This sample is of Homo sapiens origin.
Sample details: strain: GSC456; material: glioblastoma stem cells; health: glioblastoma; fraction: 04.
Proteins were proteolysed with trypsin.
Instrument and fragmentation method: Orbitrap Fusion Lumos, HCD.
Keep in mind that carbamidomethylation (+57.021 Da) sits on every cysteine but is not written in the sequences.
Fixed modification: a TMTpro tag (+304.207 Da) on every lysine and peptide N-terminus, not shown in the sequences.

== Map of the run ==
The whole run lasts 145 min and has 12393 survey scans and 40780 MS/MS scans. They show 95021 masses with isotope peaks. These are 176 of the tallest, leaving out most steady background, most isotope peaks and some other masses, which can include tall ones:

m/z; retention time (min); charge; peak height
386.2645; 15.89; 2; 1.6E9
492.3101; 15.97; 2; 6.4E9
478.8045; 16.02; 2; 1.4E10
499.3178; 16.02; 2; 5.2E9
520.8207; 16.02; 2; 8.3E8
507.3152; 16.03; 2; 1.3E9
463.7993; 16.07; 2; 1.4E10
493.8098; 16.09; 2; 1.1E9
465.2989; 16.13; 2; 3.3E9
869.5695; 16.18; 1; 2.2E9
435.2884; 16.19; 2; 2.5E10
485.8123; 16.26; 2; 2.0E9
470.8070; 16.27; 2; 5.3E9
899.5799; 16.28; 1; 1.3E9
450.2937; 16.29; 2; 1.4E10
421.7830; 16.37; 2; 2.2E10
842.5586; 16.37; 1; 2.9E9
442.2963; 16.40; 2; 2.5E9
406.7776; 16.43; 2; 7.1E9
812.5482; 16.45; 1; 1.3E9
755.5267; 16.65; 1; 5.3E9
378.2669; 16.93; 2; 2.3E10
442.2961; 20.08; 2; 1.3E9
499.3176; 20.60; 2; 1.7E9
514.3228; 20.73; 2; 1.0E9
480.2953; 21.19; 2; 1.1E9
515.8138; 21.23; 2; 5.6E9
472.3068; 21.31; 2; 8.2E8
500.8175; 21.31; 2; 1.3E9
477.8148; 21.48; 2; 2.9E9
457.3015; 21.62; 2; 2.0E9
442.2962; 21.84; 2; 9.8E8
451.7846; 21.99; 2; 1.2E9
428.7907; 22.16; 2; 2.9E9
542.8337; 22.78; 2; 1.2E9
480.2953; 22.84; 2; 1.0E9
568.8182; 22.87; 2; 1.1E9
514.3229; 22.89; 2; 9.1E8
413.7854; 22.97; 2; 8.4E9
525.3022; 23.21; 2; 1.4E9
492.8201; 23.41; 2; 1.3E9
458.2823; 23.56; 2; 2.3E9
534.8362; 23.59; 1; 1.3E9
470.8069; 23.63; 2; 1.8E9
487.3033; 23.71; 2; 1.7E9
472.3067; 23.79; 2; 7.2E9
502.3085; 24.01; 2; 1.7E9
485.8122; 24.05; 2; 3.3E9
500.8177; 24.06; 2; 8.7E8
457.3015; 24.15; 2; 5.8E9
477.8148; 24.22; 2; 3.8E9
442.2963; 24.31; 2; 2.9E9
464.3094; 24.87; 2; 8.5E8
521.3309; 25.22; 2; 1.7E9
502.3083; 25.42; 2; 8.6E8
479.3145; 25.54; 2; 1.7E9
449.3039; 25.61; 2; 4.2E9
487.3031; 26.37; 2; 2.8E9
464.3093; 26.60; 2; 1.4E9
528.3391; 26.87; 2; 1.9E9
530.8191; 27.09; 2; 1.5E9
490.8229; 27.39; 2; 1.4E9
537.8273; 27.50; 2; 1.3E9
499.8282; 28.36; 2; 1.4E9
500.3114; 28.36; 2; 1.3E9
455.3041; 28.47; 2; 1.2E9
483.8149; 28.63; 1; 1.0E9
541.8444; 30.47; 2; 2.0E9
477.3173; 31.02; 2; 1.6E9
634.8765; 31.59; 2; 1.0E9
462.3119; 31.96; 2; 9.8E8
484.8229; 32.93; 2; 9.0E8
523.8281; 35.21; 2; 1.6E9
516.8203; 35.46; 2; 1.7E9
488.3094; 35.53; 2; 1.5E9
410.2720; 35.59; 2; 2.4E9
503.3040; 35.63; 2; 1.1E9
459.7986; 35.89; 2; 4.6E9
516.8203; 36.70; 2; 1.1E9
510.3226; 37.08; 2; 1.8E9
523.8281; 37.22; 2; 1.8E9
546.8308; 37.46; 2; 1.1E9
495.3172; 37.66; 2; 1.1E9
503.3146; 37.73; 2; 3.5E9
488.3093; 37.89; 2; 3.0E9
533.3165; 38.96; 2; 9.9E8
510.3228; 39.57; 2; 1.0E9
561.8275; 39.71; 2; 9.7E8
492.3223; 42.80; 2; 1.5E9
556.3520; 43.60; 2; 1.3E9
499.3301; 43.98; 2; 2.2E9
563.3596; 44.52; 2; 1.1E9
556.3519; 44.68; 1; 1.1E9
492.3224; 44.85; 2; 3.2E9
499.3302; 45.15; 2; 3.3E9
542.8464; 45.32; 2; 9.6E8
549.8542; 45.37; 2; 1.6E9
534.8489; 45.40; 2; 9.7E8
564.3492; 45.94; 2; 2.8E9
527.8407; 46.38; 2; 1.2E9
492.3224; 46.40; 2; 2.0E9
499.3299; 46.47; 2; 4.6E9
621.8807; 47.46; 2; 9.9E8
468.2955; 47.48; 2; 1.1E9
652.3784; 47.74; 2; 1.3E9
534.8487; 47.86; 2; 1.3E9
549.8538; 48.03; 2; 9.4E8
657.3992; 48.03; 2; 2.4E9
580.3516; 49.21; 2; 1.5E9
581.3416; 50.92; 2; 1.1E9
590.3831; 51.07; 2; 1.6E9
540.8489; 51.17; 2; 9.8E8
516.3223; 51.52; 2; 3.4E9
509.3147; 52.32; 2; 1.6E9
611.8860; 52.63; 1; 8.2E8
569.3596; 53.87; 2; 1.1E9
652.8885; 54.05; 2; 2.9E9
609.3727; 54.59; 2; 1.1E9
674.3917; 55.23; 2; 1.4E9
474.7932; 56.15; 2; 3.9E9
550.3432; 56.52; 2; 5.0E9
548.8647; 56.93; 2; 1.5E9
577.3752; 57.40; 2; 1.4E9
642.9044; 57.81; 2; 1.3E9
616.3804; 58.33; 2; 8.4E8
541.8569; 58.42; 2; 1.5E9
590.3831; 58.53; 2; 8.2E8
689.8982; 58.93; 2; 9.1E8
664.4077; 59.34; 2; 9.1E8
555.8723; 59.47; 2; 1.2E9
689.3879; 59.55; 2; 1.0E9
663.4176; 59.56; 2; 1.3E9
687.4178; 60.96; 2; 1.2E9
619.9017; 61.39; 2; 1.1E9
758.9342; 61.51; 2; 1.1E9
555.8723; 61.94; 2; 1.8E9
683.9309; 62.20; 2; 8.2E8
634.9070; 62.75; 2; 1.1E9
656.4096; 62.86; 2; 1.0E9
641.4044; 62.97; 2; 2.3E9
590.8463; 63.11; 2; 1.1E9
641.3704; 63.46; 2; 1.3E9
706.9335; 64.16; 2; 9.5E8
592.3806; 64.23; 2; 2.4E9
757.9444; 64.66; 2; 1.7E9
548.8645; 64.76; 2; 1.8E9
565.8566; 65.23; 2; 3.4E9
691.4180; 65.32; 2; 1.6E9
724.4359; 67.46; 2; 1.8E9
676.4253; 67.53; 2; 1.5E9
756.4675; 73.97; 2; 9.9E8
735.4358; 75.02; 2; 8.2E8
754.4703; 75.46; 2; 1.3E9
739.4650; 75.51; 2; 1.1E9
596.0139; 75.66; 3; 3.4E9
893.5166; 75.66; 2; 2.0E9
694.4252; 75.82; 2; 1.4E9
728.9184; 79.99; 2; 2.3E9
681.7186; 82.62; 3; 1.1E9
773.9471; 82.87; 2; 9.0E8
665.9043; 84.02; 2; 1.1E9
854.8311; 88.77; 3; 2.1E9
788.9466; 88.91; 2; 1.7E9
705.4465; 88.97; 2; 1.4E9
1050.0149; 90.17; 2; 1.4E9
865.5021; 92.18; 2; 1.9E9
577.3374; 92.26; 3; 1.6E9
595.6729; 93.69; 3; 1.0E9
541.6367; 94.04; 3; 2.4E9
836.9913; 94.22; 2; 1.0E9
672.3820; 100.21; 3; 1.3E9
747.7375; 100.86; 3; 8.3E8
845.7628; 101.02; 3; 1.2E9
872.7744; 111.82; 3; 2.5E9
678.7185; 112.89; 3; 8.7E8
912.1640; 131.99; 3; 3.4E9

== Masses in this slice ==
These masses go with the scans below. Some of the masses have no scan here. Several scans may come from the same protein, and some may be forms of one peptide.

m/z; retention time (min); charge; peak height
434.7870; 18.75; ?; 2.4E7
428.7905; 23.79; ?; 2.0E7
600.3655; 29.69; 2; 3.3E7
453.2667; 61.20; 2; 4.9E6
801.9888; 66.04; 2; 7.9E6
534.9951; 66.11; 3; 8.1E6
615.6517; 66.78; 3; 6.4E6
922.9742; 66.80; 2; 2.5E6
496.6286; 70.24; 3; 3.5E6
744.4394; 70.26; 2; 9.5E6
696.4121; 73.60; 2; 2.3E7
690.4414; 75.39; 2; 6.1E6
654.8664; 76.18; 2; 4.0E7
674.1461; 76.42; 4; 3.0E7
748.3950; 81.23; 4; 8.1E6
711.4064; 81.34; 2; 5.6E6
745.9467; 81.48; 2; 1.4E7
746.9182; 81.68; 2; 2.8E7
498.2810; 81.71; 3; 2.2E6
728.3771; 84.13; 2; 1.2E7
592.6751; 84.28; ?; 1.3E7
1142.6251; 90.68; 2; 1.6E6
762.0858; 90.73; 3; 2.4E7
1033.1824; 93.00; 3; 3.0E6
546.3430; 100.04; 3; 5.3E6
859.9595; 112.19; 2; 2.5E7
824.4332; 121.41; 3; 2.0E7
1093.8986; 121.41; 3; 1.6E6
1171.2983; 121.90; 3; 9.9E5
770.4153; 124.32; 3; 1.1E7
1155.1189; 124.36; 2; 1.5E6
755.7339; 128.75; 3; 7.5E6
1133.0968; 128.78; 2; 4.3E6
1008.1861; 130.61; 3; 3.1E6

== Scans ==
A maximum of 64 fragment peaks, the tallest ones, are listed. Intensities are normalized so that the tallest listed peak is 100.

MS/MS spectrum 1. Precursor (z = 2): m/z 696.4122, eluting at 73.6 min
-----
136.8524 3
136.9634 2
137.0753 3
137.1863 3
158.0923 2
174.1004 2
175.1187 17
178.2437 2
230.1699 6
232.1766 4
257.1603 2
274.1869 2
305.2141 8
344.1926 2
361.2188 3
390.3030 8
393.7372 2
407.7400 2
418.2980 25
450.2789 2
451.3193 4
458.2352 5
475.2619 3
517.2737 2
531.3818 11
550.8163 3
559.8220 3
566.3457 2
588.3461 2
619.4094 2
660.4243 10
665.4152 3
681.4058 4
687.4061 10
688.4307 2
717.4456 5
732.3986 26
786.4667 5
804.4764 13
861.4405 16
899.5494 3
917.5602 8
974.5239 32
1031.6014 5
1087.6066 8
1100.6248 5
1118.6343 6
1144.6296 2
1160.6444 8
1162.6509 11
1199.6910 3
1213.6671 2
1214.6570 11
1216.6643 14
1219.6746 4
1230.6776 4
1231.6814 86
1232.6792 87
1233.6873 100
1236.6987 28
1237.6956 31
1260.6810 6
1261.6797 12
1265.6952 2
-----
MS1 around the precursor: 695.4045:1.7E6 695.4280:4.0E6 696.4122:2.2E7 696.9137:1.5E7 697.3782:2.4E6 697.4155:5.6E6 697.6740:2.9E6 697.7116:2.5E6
Best hit: LIEGSINSVR - very strong
What each peak is: 158.0923 -> y1-NH3, 175.1187 -> y1, 257.1603 -> y2-NH3, 274.1869 -> y2, 305.2141 -> whole tag, 344.1926 -> y3-NH3, 361.2188 -> y3, 390.3030 -> a1, 418.2980 -> b1, 458.2352 -> y4-NH3, 475.2619 -> y4, 531.3818 -> b2, 588.3461 -> y5, 660.4243 -> b3, 687.4061 -> precursor-H2O(2+), 717.4456 -> b4, 732.3986 -> y7, 786.4667 -> b5-H2O, 804.4764 -> b5, 861.4405 -> y8, 899.5494 -> b6-H2O, 917.5602 -> b6, 974.5239 -> y9, 1031.6014 -> b7, 1100.6248 -> b8-H2O, 1118.6343 -> b8, 1199.6910 -> b9-H2O

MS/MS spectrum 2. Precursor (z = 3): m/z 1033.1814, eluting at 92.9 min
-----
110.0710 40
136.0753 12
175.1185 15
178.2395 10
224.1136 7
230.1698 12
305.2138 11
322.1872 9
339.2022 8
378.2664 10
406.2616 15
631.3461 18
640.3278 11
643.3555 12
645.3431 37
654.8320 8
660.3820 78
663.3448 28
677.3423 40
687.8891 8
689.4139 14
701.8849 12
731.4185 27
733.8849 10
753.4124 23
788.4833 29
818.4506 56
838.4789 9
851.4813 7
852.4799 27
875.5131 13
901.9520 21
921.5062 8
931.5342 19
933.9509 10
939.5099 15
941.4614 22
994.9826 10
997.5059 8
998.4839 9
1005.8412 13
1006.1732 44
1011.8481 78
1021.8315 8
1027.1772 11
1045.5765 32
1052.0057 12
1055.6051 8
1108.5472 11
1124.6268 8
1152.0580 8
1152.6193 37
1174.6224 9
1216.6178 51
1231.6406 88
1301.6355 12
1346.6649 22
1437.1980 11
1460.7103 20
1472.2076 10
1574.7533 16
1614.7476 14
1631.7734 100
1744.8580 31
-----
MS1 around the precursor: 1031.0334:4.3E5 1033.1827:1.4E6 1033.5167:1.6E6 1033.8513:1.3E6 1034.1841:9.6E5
Best hit: TM(+15.99)SIVSYNHLGNNDGENLSAPLQFR - very strong
What each peak is: 110.0710 -> imm H, 136.0753 -> imm Y, 175.1185 -> y1, 305.2138 -> whole tag, 322.1872 -> y2, 339.2022 -> internal PLQ, 378.2664 -> a1, 406.2616 -> b1, 640.3278 -> b3, 643.3555 -> y5-NH3, 660.3820 -> y5, 677.3423 -> b9(2+), 689.4139 -> b4-CH4SO, 731.4185 -> y6, 733.8849 -> b10(2+), 753.4124 -> b4, 788.4833 -> b5-CH4SO, 818.4506 -> y7, 852.4799 -> b5, 875.5131 -> b6-CH4SO, 921.5062 -> b6-H2O, 931.5342 -> y8, 933.9509 -> b14(2+), 939.5099 -> b6, 941.4614 -> y17(2+), 998.4839 -> y18(2+), 1011.8481 -> precursor-CH4SO(3+), 1027.1772 -> precursor-H2O(3+), 1045.5765 -> y9, 1152.6193 -> b8-CH4SO, 1174.6224 -> y10, 1216.6178 -> b8, 1231.6406 -> y11, 1346.6649 -> y12, 1460.7103 -> y13, 1574.7533 -> y14, 1614.7476 -> y15-NH3, 1631.7734 -> y15, 1744.8580 -> y16

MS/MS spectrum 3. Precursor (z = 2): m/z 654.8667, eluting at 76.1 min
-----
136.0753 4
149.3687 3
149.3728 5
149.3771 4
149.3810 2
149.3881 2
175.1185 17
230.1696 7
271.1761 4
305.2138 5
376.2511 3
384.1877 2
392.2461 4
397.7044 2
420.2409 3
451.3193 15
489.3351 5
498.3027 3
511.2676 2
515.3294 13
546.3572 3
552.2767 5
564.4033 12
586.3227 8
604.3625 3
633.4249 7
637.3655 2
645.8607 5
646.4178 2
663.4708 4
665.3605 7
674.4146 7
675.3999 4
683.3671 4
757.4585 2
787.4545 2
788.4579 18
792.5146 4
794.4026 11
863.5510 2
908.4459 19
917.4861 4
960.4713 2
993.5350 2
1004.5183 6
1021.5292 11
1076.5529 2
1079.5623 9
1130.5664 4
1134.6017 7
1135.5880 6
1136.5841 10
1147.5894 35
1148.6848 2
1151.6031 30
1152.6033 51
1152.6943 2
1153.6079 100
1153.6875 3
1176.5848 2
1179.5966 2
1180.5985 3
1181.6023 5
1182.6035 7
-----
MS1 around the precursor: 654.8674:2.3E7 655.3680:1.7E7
Best hit: SCIENILR - very strong
What each peak is: 175.1185 -> y1, 271.1761 -> y2-NH3, 305.2138 -> whole tag, 392.2461 -> b1, 498.3027 -> y4-NH3, 515.3294 -> y4, 552.2767 -> b2, 637.3655 -> a3, 645.8607 -> precursor-H2O(2+), 665.3605 -> b3, 757.4585 -> y6, 794.4026 -> b4, 908.4459 -> b5, 917.4861 -> y7, 993.5350 -> a6, 1021.5292 -> b6

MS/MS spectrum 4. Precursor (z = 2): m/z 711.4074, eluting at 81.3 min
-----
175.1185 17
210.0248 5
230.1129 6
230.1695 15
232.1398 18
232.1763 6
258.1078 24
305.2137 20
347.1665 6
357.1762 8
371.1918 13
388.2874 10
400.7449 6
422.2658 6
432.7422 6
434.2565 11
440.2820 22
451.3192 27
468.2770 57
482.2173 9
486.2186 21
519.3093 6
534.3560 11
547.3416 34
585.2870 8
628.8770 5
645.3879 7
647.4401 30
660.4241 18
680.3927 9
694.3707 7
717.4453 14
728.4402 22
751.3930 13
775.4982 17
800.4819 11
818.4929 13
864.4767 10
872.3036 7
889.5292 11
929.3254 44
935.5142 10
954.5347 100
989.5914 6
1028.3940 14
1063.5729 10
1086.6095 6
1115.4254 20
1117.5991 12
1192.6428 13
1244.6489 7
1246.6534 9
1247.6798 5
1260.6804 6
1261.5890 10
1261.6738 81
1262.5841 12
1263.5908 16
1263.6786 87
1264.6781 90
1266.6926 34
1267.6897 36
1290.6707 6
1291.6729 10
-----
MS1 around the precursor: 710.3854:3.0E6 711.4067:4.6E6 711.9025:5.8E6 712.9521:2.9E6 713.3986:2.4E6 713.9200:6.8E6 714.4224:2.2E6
Best hit: YPEGLAQLAR - very strong
What each peak is: 175.1185 -> y1, 305.2137 -> whole tag, 371.1918 -> internal EGLA, 440.2820 -> a1, 468.2770 -> b1, 694.3707 -> b3, 728.4402 -> y7, 751.3930 -> b4, 864.4767 -> b5, 935.5142 -> b6, 954.5347 -> y9, 1063.5729 -> b7

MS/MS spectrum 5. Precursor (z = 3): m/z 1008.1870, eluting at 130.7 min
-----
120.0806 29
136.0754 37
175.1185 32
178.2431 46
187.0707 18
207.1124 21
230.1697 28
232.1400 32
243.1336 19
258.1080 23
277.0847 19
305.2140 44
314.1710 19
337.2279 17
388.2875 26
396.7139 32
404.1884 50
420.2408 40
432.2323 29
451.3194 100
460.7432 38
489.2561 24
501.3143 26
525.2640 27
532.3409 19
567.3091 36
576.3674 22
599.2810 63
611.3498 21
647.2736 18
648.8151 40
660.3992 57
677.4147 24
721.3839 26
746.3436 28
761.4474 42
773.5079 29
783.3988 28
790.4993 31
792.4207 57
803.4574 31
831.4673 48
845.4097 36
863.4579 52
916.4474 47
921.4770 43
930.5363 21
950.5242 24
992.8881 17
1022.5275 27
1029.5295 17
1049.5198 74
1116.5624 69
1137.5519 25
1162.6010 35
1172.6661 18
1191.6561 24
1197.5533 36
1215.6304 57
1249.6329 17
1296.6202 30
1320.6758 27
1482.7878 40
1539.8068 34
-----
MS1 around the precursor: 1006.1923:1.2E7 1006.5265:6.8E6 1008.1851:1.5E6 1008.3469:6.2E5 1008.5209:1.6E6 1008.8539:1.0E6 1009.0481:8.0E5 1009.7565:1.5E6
Best hit: DFPGAAGEISAYGPGLVSIAVVQDGDGR - very strong
What each peak is: 120.0806 -> imm F, 136.0754 -> imm Y, 175.1185 -> y1, 187.0707 -> internal GE, 232.1400 -> y2, 243.1336 -> internal EI, 258.1080 -> internal AGE, 305.2140 -> whole tag, 404.1884 -> y4, 420.2408 -> b1, 567.3091 -> b2, 647.2736 -> y6, 721.3839 -> b4, 746.3436 -> y7, 792.4207 -> b5, 845.4097 -> y8, 863.4579 -> b6, 916.4474 -> y9, 1029.5295 -> y10, 1049.5198 -> b8, 1116.5624 -> y11, 1162.6010 -> b9, 1215.6304 -> y12, 1249.6329 -> b10, 1320.6758 -> b11, 1482.7878 -> y15, 1539.8068 -> y16

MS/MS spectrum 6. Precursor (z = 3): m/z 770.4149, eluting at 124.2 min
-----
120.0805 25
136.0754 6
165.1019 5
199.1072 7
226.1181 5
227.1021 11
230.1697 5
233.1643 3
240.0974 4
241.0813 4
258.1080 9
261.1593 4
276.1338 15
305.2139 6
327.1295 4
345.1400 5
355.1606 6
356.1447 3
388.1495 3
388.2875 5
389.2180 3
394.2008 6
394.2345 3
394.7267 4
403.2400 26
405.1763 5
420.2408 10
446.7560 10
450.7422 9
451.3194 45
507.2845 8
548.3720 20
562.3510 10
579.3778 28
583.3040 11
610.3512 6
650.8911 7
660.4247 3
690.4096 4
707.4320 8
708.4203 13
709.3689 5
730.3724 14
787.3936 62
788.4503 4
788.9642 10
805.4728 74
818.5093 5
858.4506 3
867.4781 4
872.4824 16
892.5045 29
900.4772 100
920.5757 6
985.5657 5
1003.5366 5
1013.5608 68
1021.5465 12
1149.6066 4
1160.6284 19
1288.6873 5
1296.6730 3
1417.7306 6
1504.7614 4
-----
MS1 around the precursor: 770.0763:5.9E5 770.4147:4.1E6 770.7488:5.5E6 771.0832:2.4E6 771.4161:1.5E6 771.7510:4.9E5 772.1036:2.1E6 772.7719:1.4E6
Best hit: DYFGLLFQESPEQK - very strong
What each peak is: 120.0805 -> imm F, 136.0754 -> imm Y, 199.1072 -> internal PE-CO, 227.1021 -> internal PE, 233.1643 -> internal LF-CO, 240.0974 -> internal QE-H2O, 258.1080 -> internal QE, 261.1593 -> internal LF, 276.1338 -> internal FQ, 305.2139 -> whole tag, 327.1295 -> internal QES-H2O, 345.1400 -> internal QES, 355.1606 -> internal PEQ, 389.2180 -> internal LFQ, 394.2345 -> y4-H2O(2+), 394.7267 -> y4-NH3(2+), 403.2400 -> y4(2+), 405.1763 -> internal FQE, 420.2408 -> b1, 446.7560 -> y5(2+), 451.3194 -> y1, 562.3510 -> y2-NH3, 579.3778 -> y2, 583.3040 -> b2, 690.4096 -> y3-H2O, 708.4203 -> y3, 730.3724 -> b3, 787.3936 -> b4, 788.4503 -> y4-NH3, 805.4728 -> y4, 872.4824 -> a5, 892.5045 -> y5, 900.4772 -> b5, 985.5657 -> a6, 1003.5366 -> y6-H2O, 1013.5608 -> b6, 1021.5465 -> y6, 1149.6066 -> y7, 1160.6284 -> b7, 1288.6873 -> b8, 1296.6730 -> y8, 1417.7306 -> b9, 1504.7614 -> b10

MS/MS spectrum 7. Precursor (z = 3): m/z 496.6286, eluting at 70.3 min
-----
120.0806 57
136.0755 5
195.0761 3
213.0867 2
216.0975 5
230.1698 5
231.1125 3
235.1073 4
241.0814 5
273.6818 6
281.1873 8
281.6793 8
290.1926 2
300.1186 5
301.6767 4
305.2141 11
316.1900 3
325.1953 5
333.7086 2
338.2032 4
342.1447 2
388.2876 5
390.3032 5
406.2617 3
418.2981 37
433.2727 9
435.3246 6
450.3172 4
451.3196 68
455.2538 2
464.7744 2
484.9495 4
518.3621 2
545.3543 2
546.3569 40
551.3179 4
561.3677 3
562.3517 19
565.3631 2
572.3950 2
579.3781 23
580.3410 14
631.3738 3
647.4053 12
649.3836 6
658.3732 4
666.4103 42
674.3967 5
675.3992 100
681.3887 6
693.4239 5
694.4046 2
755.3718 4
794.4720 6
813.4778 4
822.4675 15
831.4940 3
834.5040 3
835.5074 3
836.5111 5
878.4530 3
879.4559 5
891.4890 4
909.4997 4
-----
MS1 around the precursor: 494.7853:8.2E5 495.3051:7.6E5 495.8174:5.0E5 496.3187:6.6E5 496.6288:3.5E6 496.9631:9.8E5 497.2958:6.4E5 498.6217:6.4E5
Best hit: LQEFSQK - very strong
What each peak is: 120.0806 -> imm F, 216.0975 -> internal SQ, 235.1073 -> internal FS, 281.6793 -> y2-NH3(2+), 290.1926 -> y2(2+), 305.2141 -> whole tag, 325.1953 -> y3-NH3(2+), 333.7086 -> y3(2+), 390.3032 -> a1, 418.2981 -> b1, 451.3196 -> y1, 518.3621 -> a2, 546.3569 -> b2, 561.3677 -> y2-H2O, 562.3517 -> y2-NH3, 579.3781 -> y2, 647.4053 -> a3, 649.3836 -> y3-NH3, 658.3732 -> b3-NH3, 666.4103 -> y3, 675.3992 -> b3, 794.4720 -> a4, 813.4778 -> y4, 822.4675 -> b4, 891.4890 -> b5-H2O, 909.4997 -> b5

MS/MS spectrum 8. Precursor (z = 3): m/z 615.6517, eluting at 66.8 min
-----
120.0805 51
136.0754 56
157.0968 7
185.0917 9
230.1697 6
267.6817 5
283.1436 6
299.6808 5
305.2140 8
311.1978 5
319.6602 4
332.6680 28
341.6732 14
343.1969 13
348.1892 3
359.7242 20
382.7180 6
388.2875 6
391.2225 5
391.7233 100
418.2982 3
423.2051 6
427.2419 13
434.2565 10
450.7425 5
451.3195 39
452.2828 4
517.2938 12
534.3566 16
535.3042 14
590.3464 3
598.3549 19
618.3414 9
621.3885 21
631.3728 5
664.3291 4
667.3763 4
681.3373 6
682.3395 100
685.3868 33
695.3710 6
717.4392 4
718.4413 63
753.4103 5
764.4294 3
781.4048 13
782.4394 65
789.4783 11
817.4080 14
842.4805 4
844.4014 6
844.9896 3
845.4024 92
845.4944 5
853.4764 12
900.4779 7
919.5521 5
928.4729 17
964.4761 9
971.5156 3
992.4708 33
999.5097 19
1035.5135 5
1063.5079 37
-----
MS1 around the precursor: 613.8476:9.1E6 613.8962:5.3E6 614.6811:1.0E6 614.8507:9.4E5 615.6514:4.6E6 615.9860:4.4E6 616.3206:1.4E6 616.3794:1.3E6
Best hit: ETM(+15.99)YFAPSM(+15.99)K - very strong
What each peak is: 120.0805 -> imm F, 136.0754 -> imm Y, 157.0968 -> internal PS-CO, 185.0917 -> internal PS, 267.6817 -> y2-CH4SO(2+), 299.6808 -> y2(2+), 305.2140 -> whole tag, 311.1978 -> y3-CH4SO(2+), 343.1969 -> y3(2+), 359.7242 -> y4-CH4SO(2+), 382.7180 -> y4-H2O(2+), 391.7233 -> y4(2+), 427.2419 -> y5(2+), 434.2565 -> b1, 451.3195 -> y1, 517.2938 -> b2-H2O, 534.3566 -> y2-CH4SO, 535.3042 -> b2, 598.3549 -> y2, 618.3414 -> b3-CH4SO, 621.3885 -> y3-CH4SO, 664.3291 -> b3-H2O, 667.3763 -> y3-H2O, 682.3395 -> b3, 685.3868 -> y3, 718.4413 -> y4-CH4SO, 764.4294 -> y4-H2O, 781.4048 -> b4-CH4SO, 782.4394 -> y4, 789.4783 -> y5-CH4SO, 817.4080 -> a4, 845.4024 -> b4, 853.4764 -> y5, 928.4729 -> b5-CH4SO, 964.4761 -> a5, 992.4708 -> b5, 999.5097 -> b6-CH4SO, 1035.5135 -> a6, 1063.5079 -> b6

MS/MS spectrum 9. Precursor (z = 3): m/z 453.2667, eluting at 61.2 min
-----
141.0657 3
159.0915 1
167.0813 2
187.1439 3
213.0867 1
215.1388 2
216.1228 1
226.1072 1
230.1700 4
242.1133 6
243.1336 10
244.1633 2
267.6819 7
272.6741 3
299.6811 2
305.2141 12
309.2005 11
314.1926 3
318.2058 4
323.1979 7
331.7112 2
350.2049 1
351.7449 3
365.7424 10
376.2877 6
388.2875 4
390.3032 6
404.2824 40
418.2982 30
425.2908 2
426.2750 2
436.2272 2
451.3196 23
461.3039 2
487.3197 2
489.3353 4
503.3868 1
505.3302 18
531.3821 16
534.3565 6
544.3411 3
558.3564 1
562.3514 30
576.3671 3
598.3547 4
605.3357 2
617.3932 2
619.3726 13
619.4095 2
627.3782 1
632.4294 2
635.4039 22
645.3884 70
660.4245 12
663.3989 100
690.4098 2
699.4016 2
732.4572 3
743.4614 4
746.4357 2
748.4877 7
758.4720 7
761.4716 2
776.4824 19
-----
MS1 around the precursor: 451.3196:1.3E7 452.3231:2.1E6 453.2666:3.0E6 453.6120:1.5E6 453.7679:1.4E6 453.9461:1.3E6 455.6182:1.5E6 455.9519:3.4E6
Best hit: no reliable match

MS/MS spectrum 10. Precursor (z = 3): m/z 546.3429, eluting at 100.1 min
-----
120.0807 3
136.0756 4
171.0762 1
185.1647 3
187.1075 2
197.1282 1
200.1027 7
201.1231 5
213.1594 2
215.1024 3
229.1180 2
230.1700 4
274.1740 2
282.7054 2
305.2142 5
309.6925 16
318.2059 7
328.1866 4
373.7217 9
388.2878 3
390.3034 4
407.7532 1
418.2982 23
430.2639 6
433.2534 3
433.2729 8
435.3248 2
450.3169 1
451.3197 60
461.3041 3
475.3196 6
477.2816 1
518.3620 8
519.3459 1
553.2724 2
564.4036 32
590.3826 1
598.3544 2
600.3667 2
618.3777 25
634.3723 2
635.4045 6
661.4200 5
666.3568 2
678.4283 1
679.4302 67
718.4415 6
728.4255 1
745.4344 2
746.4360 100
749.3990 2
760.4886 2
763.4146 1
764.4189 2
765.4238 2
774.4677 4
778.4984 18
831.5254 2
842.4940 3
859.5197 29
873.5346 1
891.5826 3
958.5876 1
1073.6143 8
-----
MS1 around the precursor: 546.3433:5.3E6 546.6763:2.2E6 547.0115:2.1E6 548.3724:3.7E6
Best hit: LEAQLVDLK - very strong
What each peak is: 185.1647 -> internal LV-CO, 187.1075 -> internal VD-CO, 200.1027 -> internal AQ, 201.1231 -> internal DL-CO, 213.1594 -> internal LV, 215.1024 -> internal VD, 229.1180 -> internal DL, 282.7054 -> y2(2+), 305.2142 -> whole tag, 328.1866 -> internal LVD, 390.3034 -> a1, 418.2982 -> b1, 451.3197 -> y1, 519.3459 -> a2, 564.4036 -> y2, 590.3826 -> a3, 600.3667 -> b3-H2O, 618.3777 -> b3, 661.4200 -> y3-H2O, 679.4302 -> y3, 718.4415 -> a4, 728.4255 -> b4-H2O, 746.4360 -> b4, 760.4886 -> y4-H2O, 778.4984 -> y4, 831.5254 -> a5, 842.4940 -> b5-NH3, 859.5197 -> b5, 891.5826 -> y5, 958.5876 -> b6, 1073.6143 -> b7

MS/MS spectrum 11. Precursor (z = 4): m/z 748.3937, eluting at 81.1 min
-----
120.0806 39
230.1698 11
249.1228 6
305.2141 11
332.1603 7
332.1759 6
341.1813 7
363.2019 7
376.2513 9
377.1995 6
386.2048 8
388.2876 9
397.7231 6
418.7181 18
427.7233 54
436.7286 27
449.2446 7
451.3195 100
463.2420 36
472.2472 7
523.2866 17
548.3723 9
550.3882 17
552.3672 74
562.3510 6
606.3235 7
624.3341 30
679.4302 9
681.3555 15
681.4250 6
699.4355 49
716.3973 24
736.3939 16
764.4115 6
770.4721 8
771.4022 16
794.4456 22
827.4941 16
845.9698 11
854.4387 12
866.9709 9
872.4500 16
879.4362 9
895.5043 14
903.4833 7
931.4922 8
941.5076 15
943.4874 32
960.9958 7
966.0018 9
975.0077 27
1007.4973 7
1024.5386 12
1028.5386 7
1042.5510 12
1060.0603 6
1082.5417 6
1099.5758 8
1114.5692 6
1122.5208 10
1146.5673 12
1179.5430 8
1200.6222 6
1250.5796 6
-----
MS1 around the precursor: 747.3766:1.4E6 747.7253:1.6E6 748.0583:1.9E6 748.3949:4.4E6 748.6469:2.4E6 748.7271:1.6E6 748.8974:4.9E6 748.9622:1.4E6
Best hit: AM(+15.99)TFTAVSEKDDQDGAFTK - very strong
What each peak is: 120.0806 -> imm F, 249.1228 -> internal TF, 305.2141 -> whole tag, 376.2513 -> b1, 451.3195 -> y1, 523.2866 -> b2, 552.3672 -> y2, 562.3510 -> internal EK, 606.3235 -> b3-H2O, 624.3341 -> b3, 681.4250 -> y3-H2O, 699.4355 -> y3, 764.4115 -> internal SEKD, 770.4721 -> y4, 771.4022 -> b4, 827.4941 -> y5, 845.9698 -> b10(2+), 854.4387 -> b5-H2O, 866.9709 -> y10(2+), 872.4500 -> b5, 903.4833 -> b11(2+), 931.4922 -> y11(2+), 943.4874 -> b6, 960.9958 -> b12(2+), 966.0018 -> y12-H2O(2+), 975.0077 -> y12(2+), 1024.5386 -> y13(2+), 1042.5510 -> b7, 1060.0603 -> y14(2+), 1082.5417 -> b14(2+), 1146.5673 -> b16(2+)

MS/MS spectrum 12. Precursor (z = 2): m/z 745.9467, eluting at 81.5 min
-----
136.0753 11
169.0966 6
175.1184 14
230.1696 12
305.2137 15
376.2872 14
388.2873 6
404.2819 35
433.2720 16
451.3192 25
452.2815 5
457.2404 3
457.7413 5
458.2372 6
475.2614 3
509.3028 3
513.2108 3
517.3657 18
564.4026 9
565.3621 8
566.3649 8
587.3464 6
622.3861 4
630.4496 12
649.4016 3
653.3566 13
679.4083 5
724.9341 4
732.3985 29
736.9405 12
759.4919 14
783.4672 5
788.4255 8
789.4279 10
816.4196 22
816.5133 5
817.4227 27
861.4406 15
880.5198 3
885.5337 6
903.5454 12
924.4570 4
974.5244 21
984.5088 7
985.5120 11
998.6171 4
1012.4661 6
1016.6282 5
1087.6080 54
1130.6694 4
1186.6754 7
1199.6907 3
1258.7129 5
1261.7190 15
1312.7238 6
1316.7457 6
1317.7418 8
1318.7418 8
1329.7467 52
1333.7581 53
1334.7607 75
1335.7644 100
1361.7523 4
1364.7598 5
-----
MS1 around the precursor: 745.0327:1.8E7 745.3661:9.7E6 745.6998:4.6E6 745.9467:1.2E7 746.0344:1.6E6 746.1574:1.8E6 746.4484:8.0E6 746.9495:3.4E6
Compared with scan 1, the neutral mass is about 99.07 Da heavier. Shared peaks include scan 1's y1, y4, y7, y8 and y9. Moved by the same mass: scan 1's b1 to 517.3657 (b2 here), b2 to 630.4496 (b3 here), b3 to 759.4919 (b4 here), b4 to 816.5133 (b5 here), b5 to 903.5454 (b6 here).
Best hit: VLIEGSINSVR - very strong
What each peak is: 175.1184 -> y1, 305.2137 -> whole tag, 376.2872 -> a1, 404.2819 -> b1, 458.2372 -> y4-NH3, 475.2614 -> y4, 517.3657 -> b2, 630.4496 -> b3, 732.3985 -> y7, 736.9405 -> precursor-H2O(2+), 759.4919 -> b4, 816.5133 -> b5, 861.4406 -> y8, 885.5337 -> b6-H2O, 903.5454 -> b6, 974.5244 -> y9, 998.6171 -> b7-H2O, 1016.6282 -> b7, 1087.6080 -> y10, 1130.6694 -> b8, 1199.6907 -> b9-H2O

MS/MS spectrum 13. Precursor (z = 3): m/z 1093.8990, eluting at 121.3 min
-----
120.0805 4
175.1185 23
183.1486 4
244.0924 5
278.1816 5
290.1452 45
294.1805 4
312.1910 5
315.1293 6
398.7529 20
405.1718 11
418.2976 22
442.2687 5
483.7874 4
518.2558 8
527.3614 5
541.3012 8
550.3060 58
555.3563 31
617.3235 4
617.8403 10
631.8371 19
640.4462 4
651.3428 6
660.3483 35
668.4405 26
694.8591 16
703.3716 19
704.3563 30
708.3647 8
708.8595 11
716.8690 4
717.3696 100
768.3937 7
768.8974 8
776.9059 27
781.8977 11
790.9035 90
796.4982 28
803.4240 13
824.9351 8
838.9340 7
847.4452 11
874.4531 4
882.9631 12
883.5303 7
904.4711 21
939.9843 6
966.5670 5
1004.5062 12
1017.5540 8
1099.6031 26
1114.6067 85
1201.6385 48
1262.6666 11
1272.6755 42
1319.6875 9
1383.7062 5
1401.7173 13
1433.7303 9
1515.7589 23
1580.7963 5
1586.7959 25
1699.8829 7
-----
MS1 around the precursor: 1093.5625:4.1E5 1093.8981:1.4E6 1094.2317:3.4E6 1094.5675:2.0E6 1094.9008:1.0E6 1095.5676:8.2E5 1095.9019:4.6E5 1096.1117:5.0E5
Best hit: LHLQSTDYGNFLANEASPLTVSVIDDR - very strong
What each peak is: 120.0805 -> imm F, 175.1185 -> y1, 244.0924 -> internal NE, 278.1816 -> b2(2+), 290.1452 -> y2, 294.1805 -> internal PLT-H2O, 312.1910 -> internal PLT, 315.1293 -> internal ANE, 398.7529 -> b4(2+), 405.1718 -> y3, 418.2976 -> b1, 442.2687 -> b5(2+), 483.7874 -> b6-H2O(2+), 518.2558 -> y4, 527.3614 -> a2, 541.3012 -> b7-H2O(2+), 550.3060 -> b7(2+), 555.3563 -> b2, 617.3235 -> y5, 631.8371 -> b8(2+), 640.4462 -> a3, 651.3428 -> b9-H2O(2+), 660.3483 -> b9(2+), 668.4405 -> b3, 704.3563 -> y6, 708.3647 -> b10-H2O(2+), 708.8595 -> b10-NH3(2+), 717.3696 -> b10(2+), 781.8977 -> b11-H2O(2+), 790.9035 -> b11(2+), 796.4982 -> b4, 803.4240 -> y7, 838.9340 -> b12-NH3(2+), 847.4452 -> b12(2+), 874.4531 -> b13-NH3(2+), 882.9631 -> b13(2+), 883.5303 -> b5, 904.4711 -> y8, 939.9843 -> b14(2+), 966.5670 -> b6-H2O, 1004.5062 -> b15(2+), 1017.5540 -> y9, 1099.6031 -> b7, 1114.6067 -> y10, 1201.6385 -> y11, 1262.6666 -> b8, 1272.6755 -> y12, 1319.6875 -> b9, 1383.7062 -> y13-H2O, 1401.7173 -> y13, 1433.7303 -> b10, 1515.7589 -> y14, 1580.7963 -> b11, 1586.7959 -> y15, 1699.8829 -> y16

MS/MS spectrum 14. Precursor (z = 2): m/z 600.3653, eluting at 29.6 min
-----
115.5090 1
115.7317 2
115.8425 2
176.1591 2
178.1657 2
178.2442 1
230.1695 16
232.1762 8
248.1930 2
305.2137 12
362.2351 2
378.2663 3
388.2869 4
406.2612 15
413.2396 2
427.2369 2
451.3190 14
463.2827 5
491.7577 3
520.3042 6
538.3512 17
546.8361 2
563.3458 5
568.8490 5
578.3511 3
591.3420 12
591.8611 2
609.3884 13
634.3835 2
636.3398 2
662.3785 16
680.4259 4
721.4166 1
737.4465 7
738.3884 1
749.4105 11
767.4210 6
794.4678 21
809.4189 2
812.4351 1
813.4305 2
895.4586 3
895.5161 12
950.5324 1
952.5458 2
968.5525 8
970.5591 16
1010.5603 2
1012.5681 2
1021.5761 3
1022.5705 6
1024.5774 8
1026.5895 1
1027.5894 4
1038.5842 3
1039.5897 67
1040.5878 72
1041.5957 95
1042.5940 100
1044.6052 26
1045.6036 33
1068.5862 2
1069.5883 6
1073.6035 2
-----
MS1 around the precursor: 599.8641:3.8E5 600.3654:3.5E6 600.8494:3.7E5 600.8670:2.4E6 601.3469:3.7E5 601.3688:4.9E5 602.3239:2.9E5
Best hit: TGGAASK - very strong
What each peak is: 305.2137 -> whole tag, 378.2663 -> a1, 406.2612 -> b1, 451.3190 -> y1, 463.2827 -> b2, 520.3042 -> b3, 538.3512 -> y2, 563.3458 -> a4, 591.3420 -> b4, 609.3884 -> y3, 634.3835 -> a5, 662.3785 -> b5, 680.4259 -> y4, 721.4166 -> a6, 737.4465 -> y5, 749.4105 -> b6, 794.4678 -> y6

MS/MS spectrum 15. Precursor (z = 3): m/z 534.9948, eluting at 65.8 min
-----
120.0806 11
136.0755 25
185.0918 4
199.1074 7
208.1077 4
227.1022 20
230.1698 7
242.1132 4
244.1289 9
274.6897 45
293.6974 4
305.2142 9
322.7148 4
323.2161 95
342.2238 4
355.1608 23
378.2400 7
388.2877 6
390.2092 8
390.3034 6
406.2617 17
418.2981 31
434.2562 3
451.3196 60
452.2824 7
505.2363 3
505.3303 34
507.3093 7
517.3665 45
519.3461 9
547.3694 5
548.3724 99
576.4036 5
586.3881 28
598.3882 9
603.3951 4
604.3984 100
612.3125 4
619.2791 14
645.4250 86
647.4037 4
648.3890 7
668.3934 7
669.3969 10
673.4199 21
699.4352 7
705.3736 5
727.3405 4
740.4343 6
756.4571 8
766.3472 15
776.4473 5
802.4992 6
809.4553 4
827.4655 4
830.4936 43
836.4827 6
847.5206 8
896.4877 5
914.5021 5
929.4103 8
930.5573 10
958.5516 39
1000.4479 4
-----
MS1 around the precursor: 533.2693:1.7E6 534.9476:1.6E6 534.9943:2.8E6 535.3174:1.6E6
Best hit: LVSPEQPPK - very strong
What each peak is: 185.0918 -> internal SP, 199.1074 -> internal PE-CO, 227.1022 -> internal PE, 274.6897 -> y2(2+), 305.2142 -> whole tag, 323.2161 -> y3(2+), 355.1608 -> internal PEQ, 390.3034 -> a1, 418.2981 -> b1, 451.3196 -> y1, 517.3665 -> b2, 548.3724 -> y2, 576.4036 -> a3, 586.3881 -> b3-H2O, 604.3984 -> b3, 645.4250 -> y3, 756.4571 -> y4-NH3, 802.4992 -> a5, 830.4936 -> b5, 930.5573 -> a6, 958.5516 -> b6

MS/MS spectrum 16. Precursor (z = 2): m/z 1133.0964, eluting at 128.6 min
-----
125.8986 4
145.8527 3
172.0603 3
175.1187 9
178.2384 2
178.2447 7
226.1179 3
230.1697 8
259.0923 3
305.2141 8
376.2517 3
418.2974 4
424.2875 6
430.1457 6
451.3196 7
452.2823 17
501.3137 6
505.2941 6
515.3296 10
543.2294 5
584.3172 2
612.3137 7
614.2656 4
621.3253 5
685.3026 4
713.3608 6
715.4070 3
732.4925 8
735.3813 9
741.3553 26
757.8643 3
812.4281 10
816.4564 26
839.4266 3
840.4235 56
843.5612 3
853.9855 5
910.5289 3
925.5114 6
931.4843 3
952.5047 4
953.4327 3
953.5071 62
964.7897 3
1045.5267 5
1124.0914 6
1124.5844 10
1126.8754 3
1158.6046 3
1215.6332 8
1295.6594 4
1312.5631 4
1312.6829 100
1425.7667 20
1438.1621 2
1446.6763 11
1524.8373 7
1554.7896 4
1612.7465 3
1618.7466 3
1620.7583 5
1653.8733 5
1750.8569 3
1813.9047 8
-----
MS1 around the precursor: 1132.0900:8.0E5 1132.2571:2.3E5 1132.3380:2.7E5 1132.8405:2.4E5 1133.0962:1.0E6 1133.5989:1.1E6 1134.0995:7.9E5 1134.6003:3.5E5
Best hit: FCEVIPGLNDTAENLLR - very strong
What each peak is: 175.1187 -> y1, 305.2141 -> whole tag, 424.2875 -> a1, 452.2823 -> b1, 515.3296 -> y4, 584.3172 -> a2, 612.3137 -> b2, 713.3608 -> a3, 715.4070 -> y6, 741.3553 -> b3, 812.4281 -> a4, 816.4564 -> y7, 840.4235 -> b4, 925.5114 -> a5, 931.4843 -> y8, 953.5071 -> b5, 1045.5267 -> y9, 1124.0914 -> precursor-H2O(2+), 1124.5844 -> precursor-NH3(2+), 1158.6046 -> y10, 1215.6332 -> y11, 1295.6594 -> y12-NH3, 1312.6829 -> y12, 1425.7667 -> y13, 1524.8373 -> y14, 1653.8733 -> y15, 1750.8569 -> b13, 1813.9047 -> y16

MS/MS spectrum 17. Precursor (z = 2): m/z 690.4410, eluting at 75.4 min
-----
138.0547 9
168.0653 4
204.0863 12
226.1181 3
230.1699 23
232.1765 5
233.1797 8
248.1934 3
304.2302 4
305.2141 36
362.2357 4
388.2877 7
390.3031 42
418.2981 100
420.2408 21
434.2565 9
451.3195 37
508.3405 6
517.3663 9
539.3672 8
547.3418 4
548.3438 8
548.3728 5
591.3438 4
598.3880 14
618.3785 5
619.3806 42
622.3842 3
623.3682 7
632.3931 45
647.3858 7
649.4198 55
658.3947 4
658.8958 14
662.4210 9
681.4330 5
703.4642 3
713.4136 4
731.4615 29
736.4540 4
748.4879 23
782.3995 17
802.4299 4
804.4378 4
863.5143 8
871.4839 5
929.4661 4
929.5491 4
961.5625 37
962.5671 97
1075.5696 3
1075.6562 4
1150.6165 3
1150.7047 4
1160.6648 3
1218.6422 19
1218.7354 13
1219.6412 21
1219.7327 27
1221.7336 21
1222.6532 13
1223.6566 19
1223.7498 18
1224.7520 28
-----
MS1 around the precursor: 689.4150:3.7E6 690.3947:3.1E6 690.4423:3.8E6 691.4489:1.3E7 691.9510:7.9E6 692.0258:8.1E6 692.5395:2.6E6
Best hit: IVDVPTK - strong
What each peak is: 305.2141 -> whole tag, 390.3031 -> a1, 418.2981 -> b1, 451.3195 -> y1, 517.3663 -> b2, 632.3931 -> b3, 649.4198 -> y3, 681.4330 -> precursor-H2O(2+), 703.4642 -> a4, 731.4615 -> b4, 748.4879 -> y4, 863.5143 -> y5

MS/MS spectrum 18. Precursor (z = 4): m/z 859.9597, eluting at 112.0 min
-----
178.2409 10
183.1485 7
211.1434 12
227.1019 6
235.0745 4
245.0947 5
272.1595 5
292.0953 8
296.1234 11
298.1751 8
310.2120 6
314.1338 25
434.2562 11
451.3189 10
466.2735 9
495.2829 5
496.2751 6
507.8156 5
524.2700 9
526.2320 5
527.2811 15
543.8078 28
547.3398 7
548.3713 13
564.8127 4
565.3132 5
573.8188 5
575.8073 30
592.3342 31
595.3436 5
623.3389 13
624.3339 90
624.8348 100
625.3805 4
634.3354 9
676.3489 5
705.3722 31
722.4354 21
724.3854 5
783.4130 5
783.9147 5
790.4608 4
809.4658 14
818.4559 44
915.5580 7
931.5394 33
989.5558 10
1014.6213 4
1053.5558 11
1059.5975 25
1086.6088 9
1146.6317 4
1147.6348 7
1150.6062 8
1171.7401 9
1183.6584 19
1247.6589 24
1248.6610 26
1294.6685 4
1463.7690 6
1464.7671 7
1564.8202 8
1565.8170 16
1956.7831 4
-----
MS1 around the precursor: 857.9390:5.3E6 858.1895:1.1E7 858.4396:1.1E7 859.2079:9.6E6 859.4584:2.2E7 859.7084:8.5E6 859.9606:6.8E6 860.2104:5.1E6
Best hit: unknown
Several fragments fit a peptide of similar m/z: EAEALLQSM(+15.99)GLTPESPIVPPPM(+15.99)SPSSK (4+, m/z 859.21): 451.3189 -> y1, 625.3805 -> y3, 634.3354 -> b3, 705.3722 -> b4, 722.4354 -> y4, 809.4658 -> y5, 818.4559 -> b5, 931.5394 -> b6, 1053.5558 -> y7, 1059.5975 -> b7, 1146.6317 -> b8, 1150.6062 -> y8, 1247.6589 -> y9, 1463.7690 -> b11, 1564.8202 -> b12

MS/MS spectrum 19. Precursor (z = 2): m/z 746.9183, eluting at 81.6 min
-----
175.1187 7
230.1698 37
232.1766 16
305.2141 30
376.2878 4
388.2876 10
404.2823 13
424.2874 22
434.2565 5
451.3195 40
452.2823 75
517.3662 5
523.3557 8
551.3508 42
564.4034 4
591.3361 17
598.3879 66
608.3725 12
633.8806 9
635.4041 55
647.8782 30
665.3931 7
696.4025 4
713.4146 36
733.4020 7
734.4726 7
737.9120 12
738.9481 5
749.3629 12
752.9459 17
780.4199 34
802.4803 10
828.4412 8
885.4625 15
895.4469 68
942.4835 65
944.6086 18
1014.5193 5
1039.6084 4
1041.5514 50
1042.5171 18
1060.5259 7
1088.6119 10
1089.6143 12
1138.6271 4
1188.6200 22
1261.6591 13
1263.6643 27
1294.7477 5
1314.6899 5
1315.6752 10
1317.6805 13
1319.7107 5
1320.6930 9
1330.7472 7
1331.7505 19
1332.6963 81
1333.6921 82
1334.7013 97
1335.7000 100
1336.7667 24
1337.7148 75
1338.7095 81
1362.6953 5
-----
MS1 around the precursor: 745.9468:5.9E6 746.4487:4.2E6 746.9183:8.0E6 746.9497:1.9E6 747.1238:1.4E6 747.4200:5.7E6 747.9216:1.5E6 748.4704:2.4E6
Best hit: FVGGDDFK - very strong
What each peak is: 305.2141 -> whole tag, 424.2874 -> a1, 451.3195 -> y1, 452.2823 -> b1, 523.3557 -> a2, 551.3508 -> b2, 598.3879 -> y2, 608.3725 -> b3, 665.3931 -> b4, 713.4146 -> y3, 737.9120 -> precursor-H2O(2+), 780.4199 -> b5, 828.4412 -> y4, 885.4625 -> y5, 895.4469 -> b6, 942.4835 -> y6, 1014.5193 -> a7, 1041.5514 -> y7, 1042.5171 -> b7

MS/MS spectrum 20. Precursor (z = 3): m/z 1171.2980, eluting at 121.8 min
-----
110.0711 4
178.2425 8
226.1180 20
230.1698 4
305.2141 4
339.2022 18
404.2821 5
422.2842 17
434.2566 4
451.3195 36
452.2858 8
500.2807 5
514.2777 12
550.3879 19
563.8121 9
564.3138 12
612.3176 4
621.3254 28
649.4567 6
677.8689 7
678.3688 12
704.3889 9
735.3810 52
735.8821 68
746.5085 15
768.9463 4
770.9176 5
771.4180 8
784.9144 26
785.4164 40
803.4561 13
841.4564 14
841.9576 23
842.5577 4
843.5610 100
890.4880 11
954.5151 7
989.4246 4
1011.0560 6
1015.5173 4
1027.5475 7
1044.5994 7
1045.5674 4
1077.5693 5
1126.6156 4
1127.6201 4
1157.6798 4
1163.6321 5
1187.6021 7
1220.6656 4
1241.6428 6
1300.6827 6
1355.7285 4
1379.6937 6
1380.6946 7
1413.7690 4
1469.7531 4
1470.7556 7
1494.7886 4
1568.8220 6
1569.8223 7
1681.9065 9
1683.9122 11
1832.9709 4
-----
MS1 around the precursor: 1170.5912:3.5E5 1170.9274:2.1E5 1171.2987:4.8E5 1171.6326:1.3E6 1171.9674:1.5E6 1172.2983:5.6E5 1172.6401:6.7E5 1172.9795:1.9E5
Best hit: VNGEVSHVDIDVLPQIICCSEPPVVK - very strong
What each peak is: 110.0711 -> imm H, 226.1180 -> internal PQ, 305.2141 -> whole tag, 339.2022 -> internal LPQ, 404.2821 -> b1, 422.2842 -> y5(2+), 451.3195 -> y1, 452.2858 -> internal LPQI, 514.2777 -> b7(2+), 550.3879 -> y2, 563.8121 -> b8(2+), 564.3138 -> b8(2+) isotope, 612.3176 -> b9-H2O(2+), 621.3254 -> b9(2+), 649.4567 -> y3, 677.8689 -> b10(2+), 704.3889 -> b4, 735.3810 -> b11(2+), 735.8821 -> b11(2+) isotope, 746.5085 -> y4, 784.9144 -> b12(2+), 785.4164 -> b12(2+) isotope, 803.4561 -> b5, 841.4564 -> b13(2+), 841.9576 -> b13(2+) isotope, 843.5610 -> y5, 890.4880 -> b6, 1027.5475 -> b7, 1126.6156 -> b8, 1127.6201 -> b8 isotope, 1241.6428 -> b9, 1379.6937 -> y9, 1380.6946 -> y9 isotope, 1469.7531 -> b11, 1470.7556 -> b11 isotope, 1568.8220 -> b12, 1569.8223 -> b12 isotope, 1681.9065 -> b13

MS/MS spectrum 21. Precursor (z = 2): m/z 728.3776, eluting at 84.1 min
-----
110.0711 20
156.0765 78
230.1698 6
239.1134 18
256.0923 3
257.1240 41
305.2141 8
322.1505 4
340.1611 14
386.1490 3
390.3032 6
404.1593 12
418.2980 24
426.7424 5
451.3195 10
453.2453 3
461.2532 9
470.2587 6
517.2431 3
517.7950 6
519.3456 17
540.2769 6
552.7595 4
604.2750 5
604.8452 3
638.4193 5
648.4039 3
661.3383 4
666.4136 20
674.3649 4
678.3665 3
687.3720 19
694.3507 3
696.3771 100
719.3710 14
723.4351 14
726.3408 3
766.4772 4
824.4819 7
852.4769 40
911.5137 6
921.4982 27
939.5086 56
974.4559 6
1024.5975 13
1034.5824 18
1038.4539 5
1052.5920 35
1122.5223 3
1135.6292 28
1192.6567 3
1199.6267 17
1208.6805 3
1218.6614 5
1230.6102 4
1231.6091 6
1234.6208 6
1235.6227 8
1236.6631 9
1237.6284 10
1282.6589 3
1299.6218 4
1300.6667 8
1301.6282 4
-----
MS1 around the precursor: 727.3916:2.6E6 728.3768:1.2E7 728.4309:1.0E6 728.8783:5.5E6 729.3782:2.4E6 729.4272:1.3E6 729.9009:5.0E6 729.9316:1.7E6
Best hit: LTFGESLM(+15.99)TH - very strong
What each peak is: 110.0711 -> imm H, 156.0765 -> y1, 239.1134 -> y2-H2O, 257.1240 -> y2, 305.2141 -> whole tag, 340.1611 -> y3-CH4SO, 386.1490 -> y3-H2O, 390.3032 -> a1, 404.1593 -> y3, 418.2980 -> b1, 453.2453 -> y4-CH4SO, 517.2431 -> y4, 519.3456 -> b2, 540.2769 -> y5-CH4SO, 604.2750 -> y5, 638.4193 -> a3, 648.4039 -> b3-H2O, 666.4136 -> b3, 696.3771 -> precursor-CH4SO(2+), 719.3710 -> precursor-H2O(2+), 723.4351 -> b4, 726.3408 -> y7-CH4SO, 824.4819 -> a5, 852.4769 -> b5, 911.5137 -> a6, 921.4982 -> b6-H2O, 939.5086 -> b6, 974.4559 -> y9-CH4SO, 1024.5975 -> a7, 1034.5824 -> b7-H2O, 1038.4539 -> y9, 1052.5920 -> b7, 1135.6292 -> b8-CH4SO, 1199.6267 -> b8, 1282.6589 -> b9-H2O, 1300.6667 -> b9

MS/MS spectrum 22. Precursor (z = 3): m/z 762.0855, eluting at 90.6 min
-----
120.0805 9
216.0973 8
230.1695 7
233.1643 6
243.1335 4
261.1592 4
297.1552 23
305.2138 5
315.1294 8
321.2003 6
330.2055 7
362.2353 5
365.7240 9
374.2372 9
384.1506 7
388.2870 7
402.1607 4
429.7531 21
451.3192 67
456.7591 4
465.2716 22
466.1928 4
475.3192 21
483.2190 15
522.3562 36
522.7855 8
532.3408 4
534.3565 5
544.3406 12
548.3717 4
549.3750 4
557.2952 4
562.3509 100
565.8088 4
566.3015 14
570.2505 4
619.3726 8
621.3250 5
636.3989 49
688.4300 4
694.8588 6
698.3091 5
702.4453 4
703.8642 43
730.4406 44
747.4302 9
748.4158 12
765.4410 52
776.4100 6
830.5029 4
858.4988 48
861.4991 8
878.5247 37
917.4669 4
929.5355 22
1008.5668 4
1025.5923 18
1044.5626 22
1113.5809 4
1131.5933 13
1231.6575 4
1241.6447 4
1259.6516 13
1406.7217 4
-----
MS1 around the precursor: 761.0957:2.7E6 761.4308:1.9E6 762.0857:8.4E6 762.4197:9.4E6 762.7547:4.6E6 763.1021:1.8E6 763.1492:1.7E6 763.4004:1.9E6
Best hit: GLSPAQADSQFLENAK - very strong
What each peak is: 120.0805 -> imm F, 216.0973 -> internal SQ, 233.1643 -> internal FL-CO, 243.1335 -> internal LE, 261.1592 -> internal FL, 297.1552 -> internal PAQ, 305.2138 -> whole tag, 315.1294 -> internal QAD, 362.2353 -> b1, 402.1607 -> internal QADS, 451.3192 -> y1, 475.3192 -> b2, 483.2190 -> internal PAQAD, 522.3562 -> y2, 534.3565 -> a3, 544.3406 -> b3-H2O, 562.3509 -> b3, 570.2505 -> internal PAQADS, 619.3726 -> y3-NH3, 636.3989 -> y3, 702.4453 -> a5, 730.4406 -> b5, 747.4302 -> y4-H2O, 748.4158 -> y4-NH3, 765.4410 -> y4, 830.5029 -> a6, 858.4988 -> b6, 861.4991 -> y5-NH3, 878.5247 -> y5, 929.5355 -> b7, 1008.5668 -> y6-NH3, 1025.5923 -> y6, 1044.5626 -> b8, 1113.5809 -> b9-H2O, 1131.5933 -> b9, 1231.6575 -> a10, 1241.6447 -> b10-H2O, 1259.6516 -> b10, 1406.7217 -> b11

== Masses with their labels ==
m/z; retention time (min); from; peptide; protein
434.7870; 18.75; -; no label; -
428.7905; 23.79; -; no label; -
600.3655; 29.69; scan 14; TGGAASK; RPL35 (or a close relative)
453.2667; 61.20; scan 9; no label; -
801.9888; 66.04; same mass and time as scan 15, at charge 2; LVSPEQPPK; EPB41L2
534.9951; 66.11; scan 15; LVSPEQPPK; EPB41L2
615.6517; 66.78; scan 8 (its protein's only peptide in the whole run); ETM(+15.99)YFAPSM(+15.99)K; NAF1 (rests on one peptide)
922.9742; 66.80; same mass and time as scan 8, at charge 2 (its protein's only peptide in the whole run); ETM(+15.99)YFAPSM(+15.99)K; NAF1 (rests on one peptide)
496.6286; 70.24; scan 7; LQEFSQK; ZPR1
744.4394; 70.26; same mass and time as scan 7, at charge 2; LQEFSQK; ZPR1
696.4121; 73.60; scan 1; LIEGSINSVR; ARPC4
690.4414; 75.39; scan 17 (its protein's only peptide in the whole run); IVDVPTK; PXYLP1 (rests on one peptide)
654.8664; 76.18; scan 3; SCIENILR; ISYNA1
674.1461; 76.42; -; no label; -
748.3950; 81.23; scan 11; AM(+15.99)TFTAVSEKDDQDGAFTK; BLMH
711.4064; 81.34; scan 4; YPEGLAQLAR; ATP6V0D1
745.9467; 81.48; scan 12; VLIEGSINSVR; ARPC4
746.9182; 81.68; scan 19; FVGGDDFK; ISYNA1
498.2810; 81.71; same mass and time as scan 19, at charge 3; FVGGDDFK; ISYNA1
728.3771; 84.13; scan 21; LTFGESLM(+15.99)TH; BLMH
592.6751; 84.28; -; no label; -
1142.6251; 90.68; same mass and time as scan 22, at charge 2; GLSPAQADSQFLENAK; EPB41L2
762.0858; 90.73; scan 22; GLSPAQADSQFLENAK; EPB41L2
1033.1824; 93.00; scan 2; TM(+15.99)SIVSYNHLGNNDGENLSAPLQFR; ISYNA1
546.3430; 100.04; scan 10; LEAQLVDLK; GOPC
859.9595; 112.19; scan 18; no label; -
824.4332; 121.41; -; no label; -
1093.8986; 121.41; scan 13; LHLQSTDYGNFLANEASPLTVSVIDDR; ATP6V0D1
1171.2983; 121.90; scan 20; VNGEVSHVDIDVLPQIICCSEPPVVK; EPB41L2
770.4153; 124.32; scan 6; DYFGLLFQESPEQK; EPB41L2
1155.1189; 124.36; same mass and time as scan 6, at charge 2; DYFGLLFQESPEQK; EPB41L2
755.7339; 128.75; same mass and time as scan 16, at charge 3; FCEVIPGLNDTAENLLR; ISYNA1
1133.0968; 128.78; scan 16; FCEVIPGLNDTAENLLR; ISYNA1
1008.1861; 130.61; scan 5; DFPGAAGEISAYGPGLVSIAVVQDGDGR; EPB41L2

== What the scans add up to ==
- Scans 1 and 12: 2 peptides of Actin-related protein 2/3 complex subunit 4 (ARPC4, P59998). These scans cover residues 61-71 of its 168 residues.
- Scans 2, 3, 16 and 19: 4 peptides of Inositol-3-phosphate synthase 1 (ISYNA1, Q9NPH2). These scans cover residues 234-250, 298-305, 326-350 and 484-491 of its 558 residues.
- Scans 4 and 13: 2 peptides of V-type proton ATPase subunit d 1 (ATP6V0D1, P61421). These scans cover residues 47-73 and 248-257 of its 351 residues.
- Scans 5, 6, 15, 20 and 22: 5 peptides of Band 4.1-like protein 2 (EPB41L2, O43491). These scans cover residues 257-270, 384-399, 497-505, 566-593 and 849-874 of its 1005 residues.
- Scans 11 and 21: 2 peptides of Bleomycin hydrolase (BLMH, Q13867). These scans cover residues 363-391 of its 455 residues.